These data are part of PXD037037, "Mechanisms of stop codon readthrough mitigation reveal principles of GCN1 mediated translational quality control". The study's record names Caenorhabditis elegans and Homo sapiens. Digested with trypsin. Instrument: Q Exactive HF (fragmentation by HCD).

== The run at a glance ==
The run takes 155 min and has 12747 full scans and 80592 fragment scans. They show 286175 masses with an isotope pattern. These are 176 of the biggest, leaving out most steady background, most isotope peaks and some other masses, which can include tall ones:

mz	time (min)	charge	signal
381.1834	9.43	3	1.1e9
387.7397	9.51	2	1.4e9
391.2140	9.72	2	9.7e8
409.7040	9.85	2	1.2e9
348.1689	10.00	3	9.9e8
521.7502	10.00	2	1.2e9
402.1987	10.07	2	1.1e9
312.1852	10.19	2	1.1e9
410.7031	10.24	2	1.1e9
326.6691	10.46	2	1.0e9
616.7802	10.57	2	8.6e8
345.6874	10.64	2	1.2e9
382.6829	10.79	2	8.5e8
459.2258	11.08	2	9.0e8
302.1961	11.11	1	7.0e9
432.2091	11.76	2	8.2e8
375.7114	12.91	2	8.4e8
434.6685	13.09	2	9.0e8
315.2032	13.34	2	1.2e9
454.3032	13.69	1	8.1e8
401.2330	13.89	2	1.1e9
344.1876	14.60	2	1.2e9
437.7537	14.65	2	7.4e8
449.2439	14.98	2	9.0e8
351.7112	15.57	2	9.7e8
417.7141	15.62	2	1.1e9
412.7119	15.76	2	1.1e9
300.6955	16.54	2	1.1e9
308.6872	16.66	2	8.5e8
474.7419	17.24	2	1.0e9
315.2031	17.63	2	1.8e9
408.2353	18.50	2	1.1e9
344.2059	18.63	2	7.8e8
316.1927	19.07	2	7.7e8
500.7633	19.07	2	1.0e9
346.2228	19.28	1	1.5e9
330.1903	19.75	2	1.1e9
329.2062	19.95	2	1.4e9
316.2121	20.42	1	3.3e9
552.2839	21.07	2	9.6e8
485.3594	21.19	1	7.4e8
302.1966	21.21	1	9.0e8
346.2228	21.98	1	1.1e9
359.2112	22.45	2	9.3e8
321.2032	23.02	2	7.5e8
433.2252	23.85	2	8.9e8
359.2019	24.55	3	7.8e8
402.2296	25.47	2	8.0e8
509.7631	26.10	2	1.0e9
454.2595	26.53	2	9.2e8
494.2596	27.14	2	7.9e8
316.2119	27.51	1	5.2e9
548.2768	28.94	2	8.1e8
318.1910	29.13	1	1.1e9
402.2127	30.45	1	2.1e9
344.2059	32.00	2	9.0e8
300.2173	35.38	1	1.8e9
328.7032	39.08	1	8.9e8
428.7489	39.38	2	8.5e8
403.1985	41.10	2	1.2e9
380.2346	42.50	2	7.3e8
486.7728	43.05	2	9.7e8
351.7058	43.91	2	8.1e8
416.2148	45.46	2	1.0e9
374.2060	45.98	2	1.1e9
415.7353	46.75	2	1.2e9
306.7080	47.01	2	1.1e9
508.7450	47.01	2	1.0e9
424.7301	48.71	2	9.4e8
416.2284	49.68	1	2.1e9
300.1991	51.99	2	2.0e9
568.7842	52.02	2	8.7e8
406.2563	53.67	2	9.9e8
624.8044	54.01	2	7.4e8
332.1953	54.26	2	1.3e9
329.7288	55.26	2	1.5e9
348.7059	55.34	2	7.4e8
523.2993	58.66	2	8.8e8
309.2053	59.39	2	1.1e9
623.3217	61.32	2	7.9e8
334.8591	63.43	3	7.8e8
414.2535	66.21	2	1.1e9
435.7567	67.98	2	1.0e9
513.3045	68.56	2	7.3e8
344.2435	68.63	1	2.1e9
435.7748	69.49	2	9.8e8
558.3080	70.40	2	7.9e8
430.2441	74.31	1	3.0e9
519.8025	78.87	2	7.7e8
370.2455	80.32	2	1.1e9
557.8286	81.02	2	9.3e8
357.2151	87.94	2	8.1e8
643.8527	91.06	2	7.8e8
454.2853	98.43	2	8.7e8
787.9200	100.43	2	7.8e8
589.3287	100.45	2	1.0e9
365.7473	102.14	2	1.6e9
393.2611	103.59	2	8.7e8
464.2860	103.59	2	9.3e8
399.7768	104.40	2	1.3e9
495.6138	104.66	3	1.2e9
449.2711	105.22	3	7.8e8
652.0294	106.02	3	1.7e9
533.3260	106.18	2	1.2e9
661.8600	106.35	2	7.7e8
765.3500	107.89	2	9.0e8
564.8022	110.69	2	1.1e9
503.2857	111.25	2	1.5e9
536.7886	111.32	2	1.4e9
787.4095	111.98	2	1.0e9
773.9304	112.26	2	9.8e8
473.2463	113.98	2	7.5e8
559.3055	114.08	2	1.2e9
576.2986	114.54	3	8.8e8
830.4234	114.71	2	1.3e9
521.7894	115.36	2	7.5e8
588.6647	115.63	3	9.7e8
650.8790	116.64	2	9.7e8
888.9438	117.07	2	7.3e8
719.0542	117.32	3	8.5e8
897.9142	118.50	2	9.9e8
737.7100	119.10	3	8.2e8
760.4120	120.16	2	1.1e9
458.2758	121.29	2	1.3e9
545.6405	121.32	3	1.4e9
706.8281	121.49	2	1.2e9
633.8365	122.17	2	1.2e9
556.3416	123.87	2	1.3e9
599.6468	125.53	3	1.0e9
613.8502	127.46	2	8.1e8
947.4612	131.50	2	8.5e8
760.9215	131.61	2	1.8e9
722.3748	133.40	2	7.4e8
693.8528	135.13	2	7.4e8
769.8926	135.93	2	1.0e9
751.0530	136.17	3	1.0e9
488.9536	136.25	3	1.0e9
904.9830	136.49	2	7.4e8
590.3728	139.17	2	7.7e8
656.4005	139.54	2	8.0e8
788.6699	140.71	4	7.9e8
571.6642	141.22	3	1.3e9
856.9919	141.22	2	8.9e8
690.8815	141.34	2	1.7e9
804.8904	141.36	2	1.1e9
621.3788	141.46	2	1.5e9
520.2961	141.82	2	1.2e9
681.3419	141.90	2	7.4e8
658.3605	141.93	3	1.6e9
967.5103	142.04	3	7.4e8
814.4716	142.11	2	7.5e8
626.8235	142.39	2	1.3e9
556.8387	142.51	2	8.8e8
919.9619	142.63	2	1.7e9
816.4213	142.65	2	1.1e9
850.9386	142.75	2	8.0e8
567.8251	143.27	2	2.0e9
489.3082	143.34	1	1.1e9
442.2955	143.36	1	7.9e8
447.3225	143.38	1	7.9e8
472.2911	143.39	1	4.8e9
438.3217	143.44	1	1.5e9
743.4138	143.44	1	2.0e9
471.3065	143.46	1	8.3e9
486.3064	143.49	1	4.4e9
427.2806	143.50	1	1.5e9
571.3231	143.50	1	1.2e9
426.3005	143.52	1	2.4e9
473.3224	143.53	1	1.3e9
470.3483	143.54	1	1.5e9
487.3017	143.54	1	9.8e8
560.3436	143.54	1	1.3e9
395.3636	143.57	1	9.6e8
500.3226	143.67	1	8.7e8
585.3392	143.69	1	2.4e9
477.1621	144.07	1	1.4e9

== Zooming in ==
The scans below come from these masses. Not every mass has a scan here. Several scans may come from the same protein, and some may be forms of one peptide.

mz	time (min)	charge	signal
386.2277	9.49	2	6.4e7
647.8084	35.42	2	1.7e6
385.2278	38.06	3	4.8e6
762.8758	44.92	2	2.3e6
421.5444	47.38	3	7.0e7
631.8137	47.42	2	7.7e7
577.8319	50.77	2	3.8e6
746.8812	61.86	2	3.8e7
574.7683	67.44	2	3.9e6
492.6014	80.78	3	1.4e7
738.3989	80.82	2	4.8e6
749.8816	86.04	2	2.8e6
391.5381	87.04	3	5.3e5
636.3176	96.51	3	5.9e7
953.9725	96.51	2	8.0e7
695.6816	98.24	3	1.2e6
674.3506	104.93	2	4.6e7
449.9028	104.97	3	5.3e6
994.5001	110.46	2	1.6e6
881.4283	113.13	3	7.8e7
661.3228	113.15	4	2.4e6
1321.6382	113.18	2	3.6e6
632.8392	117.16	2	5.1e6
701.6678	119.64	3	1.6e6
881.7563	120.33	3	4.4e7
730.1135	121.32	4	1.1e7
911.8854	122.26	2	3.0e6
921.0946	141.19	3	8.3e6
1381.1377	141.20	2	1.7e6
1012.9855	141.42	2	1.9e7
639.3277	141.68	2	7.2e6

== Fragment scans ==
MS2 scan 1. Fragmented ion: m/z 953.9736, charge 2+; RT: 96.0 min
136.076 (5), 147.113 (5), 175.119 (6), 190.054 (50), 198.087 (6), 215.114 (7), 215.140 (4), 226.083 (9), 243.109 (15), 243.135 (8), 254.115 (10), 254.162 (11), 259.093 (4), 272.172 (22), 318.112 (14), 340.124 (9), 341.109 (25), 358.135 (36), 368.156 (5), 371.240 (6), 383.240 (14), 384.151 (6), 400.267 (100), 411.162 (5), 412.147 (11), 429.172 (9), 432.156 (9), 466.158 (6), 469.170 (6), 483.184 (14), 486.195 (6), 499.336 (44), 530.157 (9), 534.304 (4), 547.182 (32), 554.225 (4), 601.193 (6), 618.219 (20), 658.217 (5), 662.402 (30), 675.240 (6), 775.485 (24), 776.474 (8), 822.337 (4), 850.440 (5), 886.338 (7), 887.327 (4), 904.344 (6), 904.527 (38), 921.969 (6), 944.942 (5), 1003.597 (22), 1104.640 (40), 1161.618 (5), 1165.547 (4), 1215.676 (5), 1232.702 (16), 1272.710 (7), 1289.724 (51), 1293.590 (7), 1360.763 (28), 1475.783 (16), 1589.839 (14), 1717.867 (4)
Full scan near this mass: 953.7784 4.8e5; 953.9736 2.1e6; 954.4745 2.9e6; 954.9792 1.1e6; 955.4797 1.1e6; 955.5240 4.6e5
Ranked matches:
1. [Acetyl]-M[Oxidation]QNDAGQTVELYVPRK (confidence 99%)
Interpreted peaks:
  400.267 y3
  1289.724 y11
  190.054 b1
  499.336 y4
  1104.640 y9
  904.527 y7
  358.135 int QND
  547.182 b4
  662.402 y5
  1360.763 y12
  775.485 y6
  1003.597 y8
  618.219 b5
  1475.783 y13
  1232.702 y10
  243.109 int QN
  1589.839 y14
  383.240 y3-NH3
  318.112 b2
  483.184 b4-CH4SO
  254.162 int PR
  254.115 b2-CH4SO
  530.157 b4-NH3
  429.172 int QNDA
  432.156 b3
  243.135 int EL
  886.338 b8-H2O
  1272.710 y11-NH3
  215.114 int QN-CO
  675.240 b6
  601.193 b5-NH3
  921.969 prec-CH4SO++
  904.344 b8
  136.076 immonium Y
  368.156 b3-CH4SO
  850.440 y15-H2O++
  147.113 y1
  1215.676 y10-NH3
  658.217 b6-NH3
  887.327 b8-NH3
  215.140 int EL-CO
  554.225 b5-CH4SO

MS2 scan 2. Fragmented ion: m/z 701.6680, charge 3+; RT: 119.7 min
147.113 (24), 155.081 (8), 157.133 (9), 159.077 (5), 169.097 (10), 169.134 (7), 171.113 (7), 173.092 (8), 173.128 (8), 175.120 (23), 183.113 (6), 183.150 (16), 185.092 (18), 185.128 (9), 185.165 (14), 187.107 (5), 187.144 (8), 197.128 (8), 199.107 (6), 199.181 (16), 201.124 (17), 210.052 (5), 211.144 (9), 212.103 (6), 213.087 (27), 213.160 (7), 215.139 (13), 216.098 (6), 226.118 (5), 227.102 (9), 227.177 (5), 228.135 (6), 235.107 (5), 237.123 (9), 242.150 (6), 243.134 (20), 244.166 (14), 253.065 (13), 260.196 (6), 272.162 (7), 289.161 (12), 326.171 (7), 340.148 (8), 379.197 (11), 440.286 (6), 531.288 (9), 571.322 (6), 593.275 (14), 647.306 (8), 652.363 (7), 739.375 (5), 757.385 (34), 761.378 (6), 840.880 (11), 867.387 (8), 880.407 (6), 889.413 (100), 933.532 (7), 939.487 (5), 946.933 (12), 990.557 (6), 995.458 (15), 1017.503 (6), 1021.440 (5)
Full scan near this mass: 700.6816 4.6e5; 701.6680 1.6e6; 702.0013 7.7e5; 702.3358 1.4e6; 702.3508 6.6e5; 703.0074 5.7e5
Ranked matches:
1. IPDPC[Carbamidomethyl]NIGLNETPEIENR plus a sodium ion in place of a proton (+21.982 Da), site not determined (confidence 90%)
Interpreted peaks:
  889.413 y15++
  757.385 y6
  175.120 y1
  183.150 a2
  995.458 y17++
  593.275 y15+++
  946.933 y16++
  289.161 y2
  840.880 y14++
  379.197 y6++
  211.144 b2
  531.288 y4
  867.387 b8
  647.306 y11++
  326.171 b3
  880.407 y15-H2O++
  739.375 y6-H2O

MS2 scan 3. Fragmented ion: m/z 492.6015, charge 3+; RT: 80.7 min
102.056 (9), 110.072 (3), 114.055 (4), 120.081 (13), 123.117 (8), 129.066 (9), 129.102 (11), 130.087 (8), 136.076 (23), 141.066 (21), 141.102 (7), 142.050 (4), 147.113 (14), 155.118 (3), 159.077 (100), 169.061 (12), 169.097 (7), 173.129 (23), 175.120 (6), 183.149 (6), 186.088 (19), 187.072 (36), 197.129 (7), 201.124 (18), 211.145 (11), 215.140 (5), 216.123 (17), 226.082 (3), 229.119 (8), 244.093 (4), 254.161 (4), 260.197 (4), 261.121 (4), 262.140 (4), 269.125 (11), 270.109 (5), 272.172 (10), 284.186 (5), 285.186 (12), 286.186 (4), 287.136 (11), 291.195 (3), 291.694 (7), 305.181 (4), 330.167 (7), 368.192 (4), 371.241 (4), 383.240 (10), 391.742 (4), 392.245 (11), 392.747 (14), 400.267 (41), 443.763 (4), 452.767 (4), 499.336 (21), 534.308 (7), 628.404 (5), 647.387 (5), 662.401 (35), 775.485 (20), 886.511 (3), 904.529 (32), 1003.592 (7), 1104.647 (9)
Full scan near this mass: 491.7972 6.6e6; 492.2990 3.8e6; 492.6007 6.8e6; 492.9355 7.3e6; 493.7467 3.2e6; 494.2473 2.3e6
Compared with scan 1, the neutral mass is about 431.15 Da lighter. The peaks in common include scan 1's y1, y3, y4, y5, y6, y7, y8 and y9. Shifted by that mass: scan 1's b5 to 187.072 (b2 here), b6 to 244.093 (b3 here).
Ranked matches:
1. DAGQTVELYVPRK (confidence 99%)
Interpreted peaks:
  159.077 a2
  400.267 y3
  187.072 b2
  662.401 y5
  904.529 y7
  173.129 int TV-CO
  136.076 immonium Y
  499.336 y4
  775.485 y6
  186.088 int GQ
  201.124 int TV
  147.113 y1
  169.061 b2-H2O
  129.102 y1-H2O
  269.125 int GQT-H2O
  287.136 int GQT
  383.240 y3-NH3
  1104.647 y9
  102.056 immonium E
  129.066 int AG
  229.119 int VE
  130.087 y1-NH3
  197.129 int VP
  330.167 int TVE
  1003.592 y8
  452.767 y7++
  443.763 y7-H2O++
  286.186 y2-NH3
  254.161 int PR
  244.093 b3
  226.082 b3-H2O
  886.511 y7-H2O

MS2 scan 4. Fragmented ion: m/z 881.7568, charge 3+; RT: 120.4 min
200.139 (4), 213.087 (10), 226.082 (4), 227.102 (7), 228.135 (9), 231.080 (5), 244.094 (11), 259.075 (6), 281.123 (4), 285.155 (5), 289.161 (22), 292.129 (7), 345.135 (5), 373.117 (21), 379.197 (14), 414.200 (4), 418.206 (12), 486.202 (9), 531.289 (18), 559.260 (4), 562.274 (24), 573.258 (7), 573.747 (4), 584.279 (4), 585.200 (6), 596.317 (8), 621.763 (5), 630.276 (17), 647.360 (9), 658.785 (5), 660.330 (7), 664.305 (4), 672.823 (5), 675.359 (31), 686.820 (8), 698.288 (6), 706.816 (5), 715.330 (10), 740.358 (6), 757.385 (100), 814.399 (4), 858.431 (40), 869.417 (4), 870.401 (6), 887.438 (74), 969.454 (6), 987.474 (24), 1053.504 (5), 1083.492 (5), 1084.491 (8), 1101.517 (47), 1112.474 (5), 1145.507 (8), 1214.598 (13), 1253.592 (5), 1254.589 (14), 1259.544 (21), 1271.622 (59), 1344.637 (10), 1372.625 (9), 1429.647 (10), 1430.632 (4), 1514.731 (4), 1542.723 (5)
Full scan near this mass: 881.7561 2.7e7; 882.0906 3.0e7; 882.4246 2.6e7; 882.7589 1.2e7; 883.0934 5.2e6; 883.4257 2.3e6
Ranked matches:
1. YQNRIPDPC[Carbamidomethyl]N[Deamidated]IGLNETPEIENR (confidence 25%)
Interpreted peaks:
  757.385 y6
  887.438 b7
  1271.622 y11
  1101.517 y9
  858.431 y7
  675.359 b5
  987.474 y8
  562.274 b4
  289.161 y2
  373.117 int DPC[Carbamidomethyl]
  1259.544 b10
  531.289 y4
  630.276 b10++
  1254.589 y11-NH3
  379.197 y6++
  1214.598 y10
  418.206 y3
  244.094 int NE
  1344.637 a11
  1429.647 b12
  213.087 int PD
  715.330 b12++
  647.360 a5
  228.135 int LN
  486.202 int PC[Carbamidomethyl]N[Deamidated]I
  1372.625 b11
  1084.491 y9-NH3
  686.820 b11++
  227.102 int PE
  292.129 b2
  660.330 y5
  740.358 y6-NH3
  969.454 y8-H2O
  585.200 int PDPC[Carbamidomethyl]N[Deamidated]
  706.816 b12-NH3++
  285.155 int GLN
  621.763 b10-NH3++
  1542.723 b13
  200.139 int LN-CO
  226.082 int NE-H2O
  869.417 b7-H2O
  414.200 int GLNE

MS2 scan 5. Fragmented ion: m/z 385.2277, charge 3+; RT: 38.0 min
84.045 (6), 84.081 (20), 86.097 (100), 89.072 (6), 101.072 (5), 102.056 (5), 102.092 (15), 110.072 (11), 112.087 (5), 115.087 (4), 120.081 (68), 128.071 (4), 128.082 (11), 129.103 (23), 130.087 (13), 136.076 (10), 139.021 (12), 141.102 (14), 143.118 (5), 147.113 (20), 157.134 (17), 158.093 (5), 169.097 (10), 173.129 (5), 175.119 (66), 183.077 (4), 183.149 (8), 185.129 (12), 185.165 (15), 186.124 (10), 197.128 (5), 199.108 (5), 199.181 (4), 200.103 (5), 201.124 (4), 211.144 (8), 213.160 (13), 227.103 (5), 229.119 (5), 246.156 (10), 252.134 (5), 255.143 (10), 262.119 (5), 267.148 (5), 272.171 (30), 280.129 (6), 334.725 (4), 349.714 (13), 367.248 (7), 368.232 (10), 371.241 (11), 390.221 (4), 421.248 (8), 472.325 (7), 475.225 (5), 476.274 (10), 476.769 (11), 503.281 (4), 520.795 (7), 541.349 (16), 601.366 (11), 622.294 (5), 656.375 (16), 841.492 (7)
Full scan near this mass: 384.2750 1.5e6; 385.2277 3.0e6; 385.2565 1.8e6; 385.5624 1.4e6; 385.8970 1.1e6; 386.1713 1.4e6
Ranked matches:
1. LAQK[Carbamidomethyl]DGLVPR (confidence 75%)
Interpreted peaks:
  86.097 immonium L/I
  175.119 y1
  272.171 y2
  157.134 a2
  541.349 y5
  656.375 y6
  185.165 int LV-CO
  213.160 int LV
  185.129 b2
  371.241 y3
  476.769 y8-NH3++
  186.124 y3++
  476.274 y8-H2O++
  255.143 y2-NH3
  421.248 y7++
  520.795 y9++
  841.492 y7
  84.045 immonium Q-NH3
  158.093 y1-NH3
  197.128 int VP
  101.072 immonium Q
  200.103 int AQ
  112.087 immonium R-NH3

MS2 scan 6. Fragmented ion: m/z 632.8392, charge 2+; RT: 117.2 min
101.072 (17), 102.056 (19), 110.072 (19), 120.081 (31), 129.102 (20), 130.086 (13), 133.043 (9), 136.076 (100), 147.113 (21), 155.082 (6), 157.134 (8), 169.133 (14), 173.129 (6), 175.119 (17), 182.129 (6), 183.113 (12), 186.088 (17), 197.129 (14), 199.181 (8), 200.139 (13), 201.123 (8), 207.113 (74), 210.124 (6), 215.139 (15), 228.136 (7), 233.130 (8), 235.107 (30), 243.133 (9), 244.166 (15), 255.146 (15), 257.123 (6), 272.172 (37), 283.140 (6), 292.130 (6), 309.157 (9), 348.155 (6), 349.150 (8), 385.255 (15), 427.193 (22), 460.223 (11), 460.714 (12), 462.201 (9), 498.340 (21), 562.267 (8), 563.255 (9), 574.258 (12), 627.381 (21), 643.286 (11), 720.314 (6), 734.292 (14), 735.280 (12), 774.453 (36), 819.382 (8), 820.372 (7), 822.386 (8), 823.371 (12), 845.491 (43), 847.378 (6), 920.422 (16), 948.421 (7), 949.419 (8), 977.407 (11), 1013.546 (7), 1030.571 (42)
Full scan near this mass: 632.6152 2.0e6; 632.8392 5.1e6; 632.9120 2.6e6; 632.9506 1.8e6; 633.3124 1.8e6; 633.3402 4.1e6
Ranked matches:
1. AYGQAFEIIPR (confidence 99%)
Interpreted peaks:
  136.076 immonium Y
  207.113 a2
  845.491 y7
  1030.571 y9
  272.172 y2
  774.453 y6
  120.081 immonium F
  235.107 b2
  627.381 y5
  498.340 y4
  102.056 immonium E
  175.119 y1
  186.088 int GQ
  101.072 immonium Q
  385.255 y3
  255.146 y2-NH3
  215.139 int EI-CO
  243.133 int EI
  349.150 int YGQ
  1013.546 y9-NH3
  257.123 int GQA
  348.155 int AFE
  292.130 b3

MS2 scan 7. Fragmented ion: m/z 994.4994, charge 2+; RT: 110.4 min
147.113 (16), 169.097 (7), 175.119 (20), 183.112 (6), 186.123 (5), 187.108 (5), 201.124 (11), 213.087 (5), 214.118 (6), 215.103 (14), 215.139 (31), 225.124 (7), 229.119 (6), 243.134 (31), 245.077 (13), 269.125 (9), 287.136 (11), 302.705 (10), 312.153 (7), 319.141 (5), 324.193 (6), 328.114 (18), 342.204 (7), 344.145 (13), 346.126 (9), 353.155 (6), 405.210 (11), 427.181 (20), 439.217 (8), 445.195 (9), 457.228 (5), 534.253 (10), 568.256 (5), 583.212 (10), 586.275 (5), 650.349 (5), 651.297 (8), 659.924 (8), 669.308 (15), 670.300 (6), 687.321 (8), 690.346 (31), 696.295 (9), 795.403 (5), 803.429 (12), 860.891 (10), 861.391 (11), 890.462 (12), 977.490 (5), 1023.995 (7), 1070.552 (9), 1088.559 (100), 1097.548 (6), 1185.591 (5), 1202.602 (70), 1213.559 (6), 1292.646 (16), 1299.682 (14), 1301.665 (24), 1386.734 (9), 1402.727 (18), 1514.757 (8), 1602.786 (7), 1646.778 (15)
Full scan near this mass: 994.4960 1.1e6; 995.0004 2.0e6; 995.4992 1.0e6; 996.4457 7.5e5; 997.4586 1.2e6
Ranked matches:
1. EIVDETVNPTSIGVETER (confidence 99%)
Interpreted peaks:
  1088.559 y10
  1202.602 y11
  243.134 b2
  215.139 a2
  690.346 y6
  1301.665 y12
  175.119 y1
  1402.727 y13
  328.114 int DET-H2O
  669.308 b6-H2O
  1646.778 y15
  215.103 int VD
  344.145 int VDE
  245.077 int DE
  890.462 y8
  803.429 y7
  405.210 y3
  287.136 y2-NH3
  201.124 int TV
  534.253 y4
  346.126 int DET
  1070.552 y10-H2O
  445.195 int VDET
  687.321 b6
  439.217 b4-H2O
  1514.757 y14-NH3
  225.124 b2-H2O
  342.204 b3
  214.118 int VN
  229.119 int VE
  324.193 b3-H2O
  183.112 int TV-H2O
  1185.591 y11-NH3
  187.108 int VD-CO
  186.123 int VN-CO
  457.228 b4
  586.275 b5
  568.256 b5-H2O

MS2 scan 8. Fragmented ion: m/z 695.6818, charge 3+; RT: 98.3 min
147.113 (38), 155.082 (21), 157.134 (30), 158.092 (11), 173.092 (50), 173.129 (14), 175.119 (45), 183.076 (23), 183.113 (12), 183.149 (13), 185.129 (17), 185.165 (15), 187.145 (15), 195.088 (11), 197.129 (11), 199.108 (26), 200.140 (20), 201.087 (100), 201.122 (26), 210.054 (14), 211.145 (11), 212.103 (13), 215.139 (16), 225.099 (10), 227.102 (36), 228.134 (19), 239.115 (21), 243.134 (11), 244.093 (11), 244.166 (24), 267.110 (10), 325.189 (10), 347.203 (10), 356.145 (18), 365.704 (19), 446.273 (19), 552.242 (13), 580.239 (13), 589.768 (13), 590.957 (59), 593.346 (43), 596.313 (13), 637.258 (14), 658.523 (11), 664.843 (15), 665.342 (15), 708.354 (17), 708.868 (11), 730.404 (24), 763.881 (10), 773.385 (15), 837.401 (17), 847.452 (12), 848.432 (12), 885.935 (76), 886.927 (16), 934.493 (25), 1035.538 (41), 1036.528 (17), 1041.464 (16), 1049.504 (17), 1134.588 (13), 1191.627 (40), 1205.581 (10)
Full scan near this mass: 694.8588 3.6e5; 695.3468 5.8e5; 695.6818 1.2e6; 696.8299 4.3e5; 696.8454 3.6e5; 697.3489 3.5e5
Ranked matches: no confident match

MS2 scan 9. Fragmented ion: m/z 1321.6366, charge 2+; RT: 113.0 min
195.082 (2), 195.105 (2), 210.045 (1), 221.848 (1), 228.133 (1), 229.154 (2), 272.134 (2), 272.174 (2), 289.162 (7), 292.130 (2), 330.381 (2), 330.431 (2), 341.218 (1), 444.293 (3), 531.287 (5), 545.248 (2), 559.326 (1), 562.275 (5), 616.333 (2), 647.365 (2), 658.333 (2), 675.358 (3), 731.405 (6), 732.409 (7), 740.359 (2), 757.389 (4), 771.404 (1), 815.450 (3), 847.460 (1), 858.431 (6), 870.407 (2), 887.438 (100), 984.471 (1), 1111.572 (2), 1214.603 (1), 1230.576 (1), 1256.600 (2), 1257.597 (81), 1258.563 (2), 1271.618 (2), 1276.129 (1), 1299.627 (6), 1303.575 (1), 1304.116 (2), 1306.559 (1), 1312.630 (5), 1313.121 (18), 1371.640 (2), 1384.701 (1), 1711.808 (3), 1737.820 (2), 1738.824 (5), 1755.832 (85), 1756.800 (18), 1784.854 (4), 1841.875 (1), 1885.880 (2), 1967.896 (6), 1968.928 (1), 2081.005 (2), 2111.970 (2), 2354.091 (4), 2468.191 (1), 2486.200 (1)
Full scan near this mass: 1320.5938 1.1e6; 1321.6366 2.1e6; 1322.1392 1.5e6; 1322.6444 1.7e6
Compared with scan 2, the neutral mass is about 539.28 Da heavier. The peaks in common include that scan's y2, y4 and y6.
Ranked matches:
1. YQNRIPDPC[Carbamidomethyl]NIGLNETPEIENR (confidence 99%)
Interpreted peaks:
  887.438 b7
  1755.832 y15
  1313.121 prec-NH3++
  289.162 y2
  1967.896 y17
  858.431 y7
  531.287 y4
  562.275 b4
  1312.630 prec-H2O++
  1738.824 y15-NH3
  757.389 y6
  2354.091 b20
  1784.854 b15
  675.358 b5
  1885.880 b16
  2111.970 b18
  1271.618 y11
  545.248 b4-NH3
  870.407 b7-NH3
  658.333 b5-NH3
  1371.640 b11
  740.359 y6-NH3
  272.134 y2-NH3
  1258.563 b10
  647.365 a5
  2081.005 y18
  292.130 b2
  1737.820 y15-H2O
  1230.576 a10
  2468.191 b21
  228.133 int NI
  1384.701 y12
  1214.603 y10
  984.471 b8

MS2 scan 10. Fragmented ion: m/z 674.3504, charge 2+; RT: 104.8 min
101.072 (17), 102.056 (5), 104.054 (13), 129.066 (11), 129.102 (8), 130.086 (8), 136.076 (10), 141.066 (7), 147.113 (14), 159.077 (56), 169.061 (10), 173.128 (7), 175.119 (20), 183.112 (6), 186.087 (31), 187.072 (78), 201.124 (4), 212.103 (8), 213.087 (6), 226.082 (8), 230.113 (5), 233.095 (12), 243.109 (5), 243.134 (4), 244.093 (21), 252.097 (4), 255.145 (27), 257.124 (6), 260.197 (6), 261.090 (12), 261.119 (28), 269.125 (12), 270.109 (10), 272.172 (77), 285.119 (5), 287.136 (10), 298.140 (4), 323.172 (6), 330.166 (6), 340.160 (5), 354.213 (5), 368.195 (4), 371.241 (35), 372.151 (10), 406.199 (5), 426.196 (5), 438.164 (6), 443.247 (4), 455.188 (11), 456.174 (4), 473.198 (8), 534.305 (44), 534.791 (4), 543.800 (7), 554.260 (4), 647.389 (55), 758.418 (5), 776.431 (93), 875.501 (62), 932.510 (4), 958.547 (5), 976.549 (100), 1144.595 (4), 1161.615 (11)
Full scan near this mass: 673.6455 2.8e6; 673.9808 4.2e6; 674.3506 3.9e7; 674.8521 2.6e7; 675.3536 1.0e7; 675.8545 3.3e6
Against scan 3, this peptide measures about 128.10 Da lighter. Recurring here: that scan's b2 and b3. Shifted by that mass: scan 3's y3 to 272.172 (y2 here), y4 to 371.241 (y3 here), y5 to 534.305 (y4 here), y6 to 647.389 (y5 here), y7 to 776.431 (y6 here).
Ranked matches:
1. DAGQTVELYVPR (confidence 99%)
Interpreted peaks:
  976.549 y8
  776.431 y6
  187.072 b2
  272.172 y2
  875.501 y7
  159.077 a2
  647.389 y5
  534.305 y4
  371.241 y3
  186.087 int GQ
  255.145 y2-NH3
  244.093 b3
  175.119 y1
  101.072 immonium Q
  269.125 int GQT-H2O
  455.188 b5-H2O
  129.066 int AG
  287.136 int GQT
  136.076 immonium Y
  169.061 b2-H2O
  372.151 b4
  226.082 b3-H2O
  473.198 b5
  212.103 int QT-H2O
  543.800 y9-H2O++
  173.128 int TV-CO
  257.124 int AGQ
  183.112 int TV-H2O
  330.166 int TVE
  406.199 int ELY
  230.113 int QT
  758.418 y6-H2O
  102.056 immonium E
  354.213 y3-NH3
  456.174 b5-NH3
  201.124 int TV
  554.260 b6-H2O
  243.134 int EL
  1144.595 y10-NH3

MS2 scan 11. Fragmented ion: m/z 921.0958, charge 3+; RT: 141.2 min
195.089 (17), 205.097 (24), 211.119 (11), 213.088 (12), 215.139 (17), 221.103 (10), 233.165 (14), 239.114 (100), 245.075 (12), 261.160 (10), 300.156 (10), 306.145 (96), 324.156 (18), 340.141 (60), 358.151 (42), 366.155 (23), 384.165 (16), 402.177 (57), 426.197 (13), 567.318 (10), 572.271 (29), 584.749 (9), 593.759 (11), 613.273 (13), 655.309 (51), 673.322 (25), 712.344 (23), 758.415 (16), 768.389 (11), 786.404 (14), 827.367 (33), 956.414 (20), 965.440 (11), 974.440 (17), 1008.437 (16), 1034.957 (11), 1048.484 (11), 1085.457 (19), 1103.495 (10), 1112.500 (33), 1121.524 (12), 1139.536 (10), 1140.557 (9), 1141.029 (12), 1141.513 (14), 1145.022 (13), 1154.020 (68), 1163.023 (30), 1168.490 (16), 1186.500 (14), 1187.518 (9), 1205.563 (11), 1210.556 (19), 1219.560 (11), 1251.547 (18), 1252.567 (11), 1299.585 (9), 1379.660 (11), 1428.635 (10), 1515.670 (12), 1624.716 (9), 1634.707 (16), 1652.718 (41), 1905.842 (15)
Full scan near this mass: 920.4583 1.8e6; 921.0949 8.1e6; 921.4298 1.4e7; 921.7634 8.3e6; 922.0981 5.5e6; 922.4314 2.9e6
Ranked matches:
1. HTYPGGVDEETIESHPPTFETLFGT (confidence 99%)
Interpreted peaks:
  239.114 b2
  306.145 y3-H2O
  1154.020 b21-H2O++
  402.177 b3
  1652.718 b15
  1112.500 b20++
  827.367 b8
  1163.023 b21++
  572.271 int PPTFE
  673.322 int PPTFET
  205.097 int FG
  712.344 b7
  956.414 b9
  1210.556 b22-H2O++
  1085.457 b10
  324.156 y3
  974.440 b18++
  215.139 int TI
  1634.707 b15-H2O
  1168.490 b11-H2O
  384.165 b3-H2O
  1186.500 b11
  233.165 int LF-CO
  613.273 b6
  426.197 int PGGVD
  1515.670 b14
  245.075 int DE
  965.440 b18-H2O++
  593.759 b11++
  211.119 a2
  1219.560 b22++
  1428.635 b13
  261.160 int LF
  221.103 b2-H2O
  1299.585 b12
  1624.716 a15
  584.749 b11-H2O++

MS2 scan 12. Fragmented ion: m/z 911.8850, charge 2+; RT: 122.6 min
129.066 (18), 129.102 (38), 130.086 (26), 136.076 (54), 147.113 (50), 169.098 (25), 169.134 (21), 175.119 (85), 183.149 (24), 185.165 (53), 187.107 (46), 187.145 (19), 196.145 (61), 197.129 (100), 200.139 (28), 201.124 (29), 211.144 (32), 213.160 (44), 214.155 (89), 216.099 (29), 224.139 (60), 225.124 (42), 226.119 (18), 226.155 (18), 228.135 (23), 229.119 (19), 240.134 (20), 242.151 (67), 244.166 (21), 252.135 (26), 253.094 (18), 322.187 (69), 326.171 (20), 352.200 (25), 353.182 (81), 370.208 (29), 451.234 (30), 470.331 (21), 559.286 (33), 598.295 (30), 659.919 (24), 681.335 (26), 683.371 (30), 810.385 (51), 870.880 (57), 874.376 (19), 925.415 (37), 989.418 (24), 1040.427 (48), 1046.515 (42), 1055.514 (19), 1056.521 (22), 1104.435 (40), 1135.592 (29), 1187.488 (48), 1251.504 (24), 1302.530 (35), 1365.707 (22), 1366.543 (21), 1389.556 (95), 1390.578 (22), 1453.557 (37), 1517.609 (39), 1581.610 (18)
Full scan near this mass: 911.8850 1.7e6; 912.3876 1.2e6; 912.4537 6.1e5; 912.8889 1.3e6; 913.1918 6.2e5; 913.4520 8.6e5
Ranked matches:
1. QLQSDFDDEM[Oxidation]FEFR (confidence 99%)
Interpreted peaks:
  1389.556 y11-CH4SO
  214.155 a2
  175.119 y1
  353.182 b3-NH3
  322.187 y2
  242.151 b2
  224.139 b2-H2O
  1040.427 y8-CH4SO
  225.124 b2-NH3
  1104.435 y8
  1453.557 y11
  1302.530 y10-CH4SO
  451.234 y3
  598.295 y4
  370.208 b3
  681.335 y5-CH4SO
  352.200 b3-H2O
  1251.504 y9
  989.418 y7
  1366.543 y10
  874.376 y6
  1581.610 y12

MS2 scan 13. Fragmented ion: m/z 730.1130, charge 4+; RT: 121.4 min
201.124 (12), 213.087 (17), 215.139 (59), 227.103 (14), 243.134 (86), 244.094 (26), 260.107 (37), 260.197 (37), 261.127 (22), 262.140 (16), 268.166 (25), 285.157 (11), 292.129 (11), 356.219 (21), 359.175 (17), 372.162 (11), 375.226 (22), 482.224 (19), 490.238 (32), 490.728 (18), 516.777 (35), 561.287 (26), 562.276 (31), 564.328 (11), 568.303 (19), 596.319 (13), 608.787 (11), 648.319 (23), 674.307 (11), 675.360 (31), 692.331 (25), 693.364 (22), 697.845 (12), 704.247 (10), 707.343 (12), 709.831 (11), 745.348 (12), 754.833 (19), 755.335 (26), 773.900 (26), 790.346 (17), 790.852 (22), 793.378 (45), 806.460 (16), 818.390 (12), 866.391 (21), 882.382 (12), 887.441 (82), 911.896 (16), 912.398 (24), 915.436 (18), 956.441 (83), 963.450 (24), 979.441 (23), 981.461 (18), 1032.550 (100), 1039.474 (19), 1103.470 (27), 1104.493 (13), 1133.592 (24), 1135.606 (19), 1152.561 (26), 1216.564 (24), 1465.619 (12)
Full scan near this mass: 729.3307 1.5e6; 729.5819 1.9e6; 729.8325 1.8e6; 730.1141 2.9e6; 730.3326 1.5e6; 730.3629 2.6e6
Relative to scan 9, the neutral mass is about 275.16 Da heavier. Recurring here: scan 9's b2, b4, b5 and b7. Moved by the same mass: scan 9's y2 to 564.328 (y4 here), y4 to 806.460 (y6 here), y6 to 1032.550 (y8 here), y7 to 1133.592 (y9 here).
Ranked matches:
1. YQNRIPDPC[Carbamidomethyl]NIGLNETPEIENRFK (confidence 90%)
Interpreted peaks:
  1032.550 y8
  887.441 b7
  516.777 y8++
  675.360 b5
  562.276 b4
  773.900 y13++
  1133.592 y9
  693.364 y5
  806.460 y6
  292.129 b2
  564.328 y4
  285.157 int NIG

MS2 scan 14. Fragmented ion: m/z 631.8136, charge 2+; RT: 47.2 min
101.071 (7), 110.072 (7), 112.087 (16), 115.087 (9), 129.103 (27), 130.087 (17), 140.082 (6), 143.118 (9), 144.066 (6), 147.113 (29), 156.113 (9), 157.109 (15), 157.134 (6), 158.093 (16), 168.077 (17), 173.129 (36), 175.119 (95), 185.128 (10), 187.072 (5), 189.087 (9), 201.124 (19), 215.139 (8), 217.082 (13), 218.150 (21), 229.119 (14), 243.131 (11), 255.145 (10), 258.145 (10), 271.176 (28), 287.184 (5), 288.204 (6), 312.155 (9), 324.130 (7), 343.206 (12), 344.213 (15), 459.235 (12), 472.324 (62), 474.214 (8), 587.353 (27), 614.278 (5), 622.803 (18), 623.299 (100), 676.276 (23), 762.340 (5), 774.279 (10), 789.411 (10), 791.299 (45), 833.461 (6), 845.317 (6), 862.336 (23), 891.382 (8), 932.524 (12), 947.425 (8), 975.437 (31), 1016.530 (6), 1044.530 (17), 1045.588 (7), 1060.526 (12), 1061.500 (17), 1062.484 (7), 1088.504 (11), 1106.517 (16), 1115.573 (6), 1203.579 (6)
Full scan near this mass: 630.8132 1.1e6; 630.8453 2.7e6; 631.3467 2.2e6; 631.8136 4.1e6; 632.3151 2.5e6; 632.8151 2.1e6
Ranked matches:
1. RMGESDDAILR (confidence 99%)
Interpreted peaks:
  623.299 prec-NH3++
  175.119 y1
  472.324 y4
  791.299 b7
  271.176 y2-NH3
  587.353 y5
  862.336 b8
  676.276 b6
  622.803 prec-H2O++
  1106.517 y10
  112.087 immonium R-NH3
  158.093 y1-NH3
  157.109 y1-H2O
  217.082 int ES
  1088.504 b10
  789.411 y7
  185.128 int AI
  774.279 b7-NH3
  189.087 int ES-CO
  474.214 b4
  845.317 b8-NH3
  157.134 int AI-CO
  288.204 y2
  187.072 int GE

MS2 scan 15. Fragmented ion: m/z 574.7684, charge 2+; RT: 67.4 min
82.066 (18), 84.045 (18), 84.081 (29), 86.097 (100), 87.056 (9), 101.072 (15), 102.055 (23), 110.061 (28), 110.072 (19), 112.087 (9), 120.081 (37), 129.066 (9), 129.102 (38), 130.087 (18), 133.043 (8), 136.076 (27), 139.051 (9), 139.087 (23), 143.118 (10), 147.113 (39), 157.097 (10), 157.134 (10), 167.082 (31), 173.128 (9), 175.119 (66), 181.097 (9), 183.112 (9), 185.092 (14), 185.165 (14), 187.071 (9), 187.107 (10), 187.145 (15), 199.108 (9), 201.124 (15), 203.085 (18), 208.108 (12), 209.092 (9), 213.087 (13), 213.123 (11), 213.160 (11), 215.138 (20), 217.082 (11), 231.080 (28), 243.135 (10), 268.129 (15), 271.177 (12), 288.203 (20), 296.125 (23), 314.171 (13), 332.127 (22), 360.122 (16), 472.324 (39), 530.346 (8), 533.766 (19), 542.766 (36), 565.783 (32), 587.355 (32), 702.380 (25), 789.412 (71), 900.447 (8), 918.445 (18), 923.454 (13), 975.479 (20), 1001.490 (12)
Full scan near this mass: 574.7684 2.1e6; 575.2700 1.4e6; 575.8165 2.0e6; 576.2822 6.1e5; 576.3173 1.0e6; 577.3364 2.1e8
Compared with scan 14, the neutral mass is about 114.09 Da lighter. Shared peaks include that scan's y1, y2, y4, y5 and y7. Shifted by that mass: scan 14's b4 to 360.122 (b3 here).
Ranked matches:
1. [Delta:H(2)C(2)]-M[Oxidation]GESDDAILR (confidence 85%)
Interpreted peaks:
  86.097 immonium L/I
  789.412 y7
  175.119 y1
  472.324 y4
  542.766 prec-CH4SO++
  587.355 y5
  167.082 b2-CH4SO
  231.080 b2
  702.380 y6
  296.125 b3-CH4SO
  102.055 immonium E
  332.127 a3
  288.203 y2
  975.479 y9
  84.045 immonium E-H2O
  203.085 a2
  918.445 y8
  360.122 b3
  271.177 y2-NH3
  112.087 immonium R-NH3
  900.447 y8-H2O

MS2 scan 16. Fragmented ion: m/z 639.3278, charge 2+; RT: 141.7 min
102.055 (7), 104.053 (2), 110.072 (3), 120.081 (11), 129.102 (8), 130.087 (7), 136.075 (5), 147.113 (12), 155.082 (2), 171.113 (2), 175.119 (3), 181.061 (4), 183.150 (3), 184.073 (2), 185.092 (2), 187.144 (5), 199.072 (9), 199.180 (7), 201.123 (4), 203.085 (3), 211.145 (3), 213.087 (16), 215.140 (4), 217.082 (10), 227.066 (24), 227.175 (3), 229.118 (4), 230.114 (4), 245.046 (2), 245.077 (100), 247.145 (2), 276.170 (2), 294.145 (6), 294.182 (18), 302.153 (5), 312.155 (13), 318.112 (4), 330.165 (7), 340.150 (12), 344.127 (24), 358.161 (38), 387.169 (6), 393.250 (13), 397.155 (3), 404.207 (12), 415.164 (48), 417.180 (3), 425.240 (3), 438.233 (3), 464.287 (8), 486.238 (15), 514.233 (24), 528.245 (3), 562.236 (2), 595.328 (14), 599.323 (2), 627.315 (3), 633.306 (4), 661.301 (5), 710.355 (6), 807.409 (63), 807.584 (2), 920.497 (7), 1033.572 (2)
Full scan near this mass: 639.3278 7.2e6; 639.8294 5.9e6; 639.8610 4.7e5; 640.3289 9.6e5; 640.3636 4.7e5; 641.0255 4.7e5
Ranked matches:
1. EDLLPDMAVFK (confidence 99%)
Interpreted peaks:
  245.077 b2
  807.409 y7
  415.164 int PDMA
  358.161 b3
  227.066 b2-H2O
  344.127 int PDM
  514.233 int PDMAV
  294.182 y2
  213.087 int PD
  595.328 y5
  393.250 y3
  147.113 y1
  340.150 b3-H2O
  404.207 y7++
  120.081 immonium F
  217.082 a2
  129.102 y1-H2O
  464.287 y4
  330.165 a3
  102.055 a1
  920.497 y8
  199.180 int LL-CO
  130.087 y1-NH3
  710.355 y6
  302.153 int MAV
  661.301 int PDMAVF
  201.123 int DL-CO
  229.118 int DL
  318.112 int DMA
  183.150 int LP-CO
  211.145 int LP
  417.180 int DMAV
  227.175 int LL
  203.085 int MA
  276.170 y2-H2O
  171.113 int AV
  1033.572 y9
  104.053 immonium M
  185.092 int PD-CO
  247.145 int VF

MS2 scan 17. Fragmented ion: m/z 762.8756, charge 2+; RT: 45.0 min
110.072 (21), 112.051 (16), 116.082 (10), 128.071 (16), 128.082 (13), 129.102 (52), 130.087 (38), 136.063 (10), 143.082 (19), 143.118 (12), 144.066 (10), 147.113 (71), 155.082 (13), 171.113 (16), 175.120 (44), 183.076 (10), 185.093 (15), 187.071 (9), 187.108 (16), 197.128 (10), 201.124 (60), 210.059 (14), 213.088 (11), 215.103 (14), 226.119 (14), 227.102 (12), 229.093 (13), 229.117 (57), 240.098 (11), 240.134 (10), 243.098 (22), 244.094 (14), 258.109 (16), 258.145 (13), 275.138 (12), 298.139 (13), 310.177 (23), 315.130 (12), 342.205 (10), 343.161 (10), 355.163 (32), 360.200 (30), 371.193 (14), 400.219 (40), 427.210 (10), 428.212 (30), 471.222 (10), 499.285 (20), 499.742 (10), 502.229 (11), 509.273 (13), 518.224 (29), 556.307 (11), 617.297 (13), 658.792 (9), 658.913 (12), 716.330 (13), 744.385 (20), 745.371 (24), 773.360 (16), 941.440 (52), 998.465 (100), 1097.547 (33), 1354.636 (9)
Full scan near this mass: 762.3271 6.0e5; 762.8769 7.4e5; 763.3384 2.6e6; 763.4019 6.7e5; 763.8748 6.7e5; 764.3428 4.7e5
Ranked matches:
1. GP[Oxidation]SGLVGPAGP[Oxidation]AGDQGR (confidence 50%)
Interpreted peaks:
  998.465 y11
  941.440 y10
  175.120 y1
  400.219 a5
  1097.547 y12
  360.200 y3
  428.212 b5
  143.082 a2
  258.109 b3
  773.360 y8
  244.094 int AGD
  226.119 int GPA
  371.193 int P[Oxidation]SGL
  716.330 y7
  258.145 int SGL
  509.273 b6-H2O
  315.130 b4
  240.098 b3-H2O
  471.222 y10++
  240.134 int SGL-H2O
  499.742 y11++

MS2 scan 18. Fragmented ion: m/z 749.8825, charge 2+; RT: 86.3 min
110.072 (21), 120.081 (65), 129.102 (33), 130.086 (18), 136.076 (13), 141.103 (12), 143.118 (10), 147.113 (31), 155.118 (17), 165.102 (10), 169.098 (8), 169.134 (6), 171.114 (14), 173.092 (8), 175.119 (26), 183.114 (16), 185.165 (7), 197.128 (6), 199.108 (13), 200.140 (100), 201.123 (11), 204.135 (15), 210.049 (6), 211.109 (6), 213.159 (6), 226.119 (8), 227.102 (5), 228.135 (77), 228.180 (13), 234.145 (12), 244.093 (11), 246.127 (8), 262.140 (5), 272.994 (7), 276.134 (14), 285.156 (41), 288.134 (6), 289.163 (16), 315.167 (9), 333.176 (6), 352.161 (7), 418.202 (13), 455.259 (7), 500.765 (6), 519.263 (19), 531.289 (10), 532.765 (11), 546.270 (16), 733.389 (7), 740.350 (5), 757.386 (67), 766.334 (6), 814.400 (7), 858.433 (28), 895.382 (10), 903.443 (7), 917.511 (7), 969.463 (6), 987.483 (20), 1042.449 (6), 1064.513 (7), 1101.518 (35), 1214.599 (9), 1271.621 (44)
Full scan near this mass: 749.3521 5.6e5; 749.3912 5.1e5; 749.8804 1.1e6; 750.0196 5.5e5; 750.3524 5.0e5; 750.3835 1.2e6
Against scan 9, this peptide measures about 1143.51 Da lighter. The peaks in common include that scan's y2, y4, y6, y7, y10 and y11. Shifted by that mass: that scan's b11 to 228.135 (b2 here).
Ranked matches:
1. NIGLNETPEIENR (confidence 99%)
Interpreted peaks:
  200.140 a2
  228.135 b2
  757.386 y6
  1271.621 y11
  285.156 b3
  1101.518 y9
  858.433 y7
  175.119 y1
  987.483 y8
  289.163 y2
  171.114 int IG
  199.108 int TP
  418.202 y3
  244.093 int NE
  531.289 y4
  143.118 int IG-CO
  1214.599 y10
  211.109 b2-NH3
  969.463 y8-H2O
  227.102 int PE

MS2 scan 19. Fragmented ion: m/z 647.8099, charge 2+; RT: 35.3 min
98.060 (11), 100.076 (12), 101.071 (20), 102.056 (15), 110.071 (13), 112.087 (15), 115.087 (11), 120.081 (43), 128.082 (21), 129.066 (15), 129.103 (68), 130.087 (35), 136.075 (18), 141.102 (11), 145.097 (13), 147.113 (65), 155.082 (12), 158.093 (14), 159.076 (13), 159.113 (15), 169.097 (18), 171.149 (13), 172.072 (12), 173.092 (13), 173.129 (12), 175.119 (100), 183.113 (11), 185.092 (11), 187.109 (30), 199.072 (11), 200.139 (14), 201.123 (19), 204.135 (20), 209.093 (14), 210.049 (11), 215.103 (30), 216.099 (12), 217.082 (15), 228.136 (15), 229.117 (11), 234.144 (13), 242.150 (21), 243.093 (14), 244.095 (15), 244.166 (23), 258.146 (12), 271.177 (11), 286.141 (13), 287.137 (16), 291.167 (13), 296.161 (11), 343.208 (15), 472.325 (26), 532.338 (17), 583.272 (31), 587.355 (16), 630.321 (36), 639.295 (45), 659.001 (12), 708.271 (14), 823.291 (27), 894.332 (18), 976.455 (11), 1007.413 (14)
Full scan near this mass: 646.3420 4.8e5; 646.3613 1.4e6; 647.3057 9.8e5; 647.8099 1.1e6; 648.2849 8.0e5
Relative to scan 14, this peptide measures about 31.99 Da heavier. Recurring here: scan 14's y1, y4 and y5. Moved by the same mass: that scan's b6 to 708.271, b7 to 823.291, b8 to 894.332.
Ranked matches:
1. RM[Dioxidation]GESDDAILR (confidence 80%)
Interpreted peaks:
  175.119 y1
  639.295 prec-NH3++
  823.291 b7
  472.325 y4
  894.332 b8
  587.355 y5
  112.087 immonium R-NH3
  102.056 immonium E
  1007.413 b9
  708.271 b6
  158.093 y1-NH3
  271.177 y2-NH3

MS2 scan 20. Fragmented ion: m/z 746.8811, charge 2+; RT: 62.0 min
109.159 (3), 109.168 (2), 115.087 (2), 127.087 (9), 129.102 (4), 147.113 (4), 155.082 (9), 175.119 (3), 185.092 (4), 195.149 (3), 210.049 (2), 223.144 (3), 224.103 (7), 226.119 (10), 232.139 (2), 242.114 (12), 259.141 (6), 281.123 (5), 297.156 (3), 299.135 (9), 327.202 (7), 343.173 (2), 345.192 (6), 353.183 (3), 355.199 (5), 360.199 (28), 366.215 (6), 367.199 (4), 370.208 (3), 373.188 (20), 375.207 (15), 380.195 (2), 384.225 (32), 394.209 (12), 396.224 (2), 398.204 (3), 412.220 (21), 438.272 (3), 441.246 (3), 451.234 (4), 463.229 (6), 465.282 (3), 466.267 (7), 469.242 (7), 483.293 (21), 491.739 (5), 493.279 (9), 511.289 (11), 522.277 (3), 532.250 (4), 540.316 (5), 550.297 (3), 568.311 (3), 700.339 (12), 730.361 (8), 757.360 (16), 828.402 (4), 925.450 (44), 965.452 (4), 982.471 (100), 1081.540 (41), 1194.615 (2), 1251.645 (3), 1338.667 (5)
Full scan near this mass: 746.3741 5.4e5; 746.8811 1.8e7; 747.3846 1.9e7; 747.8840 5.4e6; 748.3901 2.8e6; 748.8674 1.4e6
Ranked matches:
1. GPSGLVGPAGPAGDQGR (confidence 99%)
Interpreted peaks:
  982.471 y11
  925.450 y10
  1081.540 y12
  384.225 a5
  360.199 y3
  483.293 a6
  412.220 b5
  757.360 y8
  394.209 b5-H2O
  700.339 y7
  242.114 b3
  511.289 b6
  226.119 int GPA
  299.135 b4
  155.082 b2
  493.279 b6-H2O
  127.087 a2
  327.202 int GLVG
  224.103 b3-H2O
  463.229 y10++
  491.739 y11++
  1338.667 y15
  281.123 b4-H2O
  355.199 int PSGL
  540.316 a7
  828.402 y9
  532.250 y5
  185.092 int PS
  965.452 y11-NH3
  175.119 y1
  1251.645 y14
  550.297 b7-H2O
  568.311 b7
  297.156 int AGPA
  343.173 y3-NH3
  1194.615 y13
  232.139 y2

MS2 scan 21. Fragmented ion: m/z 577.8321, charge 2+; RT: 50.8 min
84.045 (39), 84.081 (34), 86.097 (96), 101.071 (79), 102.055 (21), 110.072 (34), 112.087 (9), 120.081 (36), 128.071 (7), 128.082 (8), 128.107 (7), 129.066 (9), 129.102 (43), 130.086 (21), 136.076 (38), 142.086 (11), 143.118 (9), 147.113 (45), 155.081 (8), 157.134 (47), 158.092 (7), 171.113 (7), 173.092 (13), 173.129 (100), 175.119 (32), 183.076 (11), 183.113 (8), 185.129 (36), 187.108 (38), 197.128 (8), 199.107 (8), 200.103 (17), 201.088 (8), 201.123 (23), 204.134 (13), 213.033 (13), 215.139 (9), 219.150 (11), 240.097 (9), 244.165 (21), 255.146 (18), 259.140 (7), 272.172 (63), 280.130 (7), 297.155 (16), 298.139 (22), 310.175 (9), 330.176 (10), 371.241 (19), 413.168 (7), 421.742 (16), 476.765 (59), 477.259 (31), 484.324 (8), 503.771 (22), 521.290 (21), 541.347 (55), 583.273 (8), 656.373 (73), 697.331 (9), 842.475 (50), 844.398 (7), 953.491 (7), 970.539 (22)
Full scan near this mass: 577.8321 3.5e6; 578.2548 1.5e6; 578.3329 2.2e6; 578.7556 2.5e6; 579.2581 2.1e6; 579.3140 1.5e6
Ranked matches:
1. LAQK[Carboxymethyl]DGLVPR (confidence 75%)
Interpreted peaks:
  86.097 immonium L/I
  101.071 immonium Q
  656.373 y6
  272.172 y2
  476.765 y8-H2O++
  541.347 y5
  842.475 y7
  157.134 a2
  84.045 immonium Q-NH3
  185.129 b2
  175.119 y1
  477.259 y8-NH3++
  970.539 y8
  521.290 y9++
  371.241 y3
  255.146 y2-NH3
  200.103 int AQ
  421.742 y7++
  143.118 int GL-CO
  112.087 immonium R-NH3
  197.128 int VP
  484.324 y4
  158.092 y1-NH3
  171.113 int GL

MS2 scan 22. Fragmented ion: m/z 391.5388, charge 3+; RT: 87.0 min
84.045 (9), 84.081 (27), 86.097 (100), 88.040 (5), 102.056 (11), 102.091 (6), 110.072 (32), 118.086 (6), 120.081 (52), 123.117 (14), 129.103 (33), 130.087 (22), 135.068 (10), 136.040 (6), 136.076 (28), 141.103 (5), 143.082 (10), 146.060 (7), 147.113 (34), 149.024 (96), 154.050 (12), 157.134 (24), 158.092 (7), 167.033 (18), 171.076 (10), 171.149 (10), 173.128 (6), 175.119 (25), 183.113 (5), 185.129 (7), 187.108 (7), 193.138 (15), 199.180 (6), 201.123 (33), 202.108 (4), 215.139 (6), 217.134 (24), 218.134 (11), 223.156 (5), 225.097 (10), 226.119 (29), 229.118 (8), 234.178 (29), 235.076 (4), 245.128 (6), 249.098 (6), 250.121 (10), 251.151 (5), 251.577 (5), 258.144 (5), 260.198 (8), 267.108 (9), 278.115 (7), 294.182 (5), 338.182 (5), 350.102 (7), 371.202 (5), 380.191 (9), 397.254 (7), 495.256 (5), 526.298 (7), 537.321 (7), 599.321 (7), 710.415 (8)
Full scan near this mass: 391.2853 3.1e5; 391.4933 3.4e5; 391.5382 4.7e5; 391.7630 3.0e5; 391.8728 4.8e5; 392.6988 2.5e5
Ranked matches:
1. SM[Oxidation]DLAIEHLK (confidence 99%)
Interpreted peaks:
  86.097 immonium L/I
  147.113 y1
  129.103 y1-H2O
  110.072 immonium H
  84.081 immonium K-NH3
  130.087 y1-NH3
  102.056 immonium E
  171.076 b2-CH4SO
  84.045 immonium E-H2O
  380.191 int IEH
  710.415 y6
  260.198 y2
  397.254 y3
  350.102 b3
  526.298 y4
  88.040 immonium D
  235.076 b2

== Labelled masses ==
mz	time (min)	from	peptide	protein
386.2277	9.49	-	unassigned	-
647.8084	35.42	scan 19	RM[Dioxidation]GESDDAILR (uncertain)	rps-21, if the peptide is right
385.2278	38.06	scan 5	LAQK[Carbamidomethyl]DGLVPR (uncertain)	rps-21, if the peptide is right
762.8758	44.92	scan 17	GP[Oxidation]SGLVGPAGP[Oxidation]AGDQGR (uncertain)	col-8, if the peptide is right
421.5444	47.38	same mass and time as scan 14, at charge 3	RMGESDDAILR	rps-21
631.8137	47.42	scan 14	RMGESDDAILR	rps-21
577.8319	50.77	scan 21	LAQK[Carboxymethyl]DGLVPR (uncertain)	rps-21, if the peptide is right
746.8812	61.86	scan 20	GPSGLVGPAGPAGDQGR	col-8
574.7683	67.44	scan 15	[Delta:H(2)C(2)]-M[Oxidation]GESDDAILR	rps-21
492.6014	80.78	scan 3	DAGQTVELYVPRK	rps-21
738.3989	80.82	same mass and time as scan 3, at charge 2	DAGQTVELYVPRK	rps-21
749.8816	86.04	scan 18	NIGLNETPEIENR	atp-5
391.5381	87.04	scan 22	SM[Oxidation]DLAIEHLK	acdh-9
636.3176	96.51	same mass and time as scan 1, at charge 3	[Acetyl]-M[Oxidation]QNDAGQTVELYVPRK	rps-21
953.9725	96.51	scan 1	[Acetyl]-M[Oxidation]QNDAGQTVELYVPRK	rps-21
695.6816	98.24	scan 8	unassigned	-
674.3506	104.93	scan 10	DAGQTVELYVPR	rps-21
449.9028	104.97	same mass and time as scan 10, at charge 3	DAGQTVELYVPR	rps-21
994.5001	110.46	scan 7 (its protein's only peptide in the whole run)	EIVDETVNPTSIGVETER	rml-4 (rests on one peptide)
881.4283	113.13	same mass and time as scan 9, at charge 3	YQNRIPDPC[Carbamidomethyl]NIGLNETPEIENR	atp-5
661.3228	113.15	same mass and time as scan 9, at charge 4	YQNRIPDPC[Carbamidomethyl]NIGLNETPEIENR	atp-5
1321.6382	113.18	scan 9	YQNRIPDPC[Carbamidomethyl]NIGLNETPEIENR	atp-5
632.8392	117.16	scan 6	AYGQAFEIIPR	cct-7
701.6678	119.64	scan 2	IPDPC[Carbamidomethyl]NIGLNETPEIENR plus a sodium ion in place of a proton (+21.982 Da), site not determined	atp-5
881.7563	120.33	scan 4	YQNRIPDPC[Carbamidomethyl]N[Deamidated]IGLNETPEIENR (only a guess)	atp-5, if the peptide is right
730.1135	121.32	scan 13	YQNRIPDPC[Carbamidomethyl]NIGLNETPEIENRFK	atp-5
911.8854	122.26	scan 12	QLQSDFDDEM[Oxidation]FEFR	col-8
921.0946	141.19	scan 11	HTYPGGVDEETIESHPPTFETLFGT	col-8
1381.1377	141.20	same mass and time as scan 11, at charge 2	HTYPGGVDEETIESHPPTFETLFGT	col-8
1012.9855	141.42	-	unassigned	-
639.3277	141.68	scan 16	EDLLPDMAVFK	acdh-9

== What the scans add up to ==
- Scans 1, 3, 10, 14 and 15: 5 peptides of Small ribosomal subunit protein eS21 (rps-21, P49197). These scans cover residues 1-16 and 62-72 of its 88 residues. Scans 5, 19 and 21 may belong here too.
- Scans 2, 9, 13 and 18: 4 peptides of ATP synthase subunit d, mitochondrial (atp-5, Q17763). These scans cover residues 154-177 of its 191 residues. Scan 4 may belong here too.
- Scans 11, 12 and 20: 3 peptides of Cuticle collagen 8 (col-8, P18833). These scans cover residues 21-34, 48-72 and 147-163 of its 282 residues. Scan 17 may belong here too.
- Scans 16 and 22: 2 peptides of Isobutyryl-CoA dehydrogenase, mitochondrial (acdh-9, Q95YB2). These scans cover residues 129-139 and 279-288 of its 409 residues.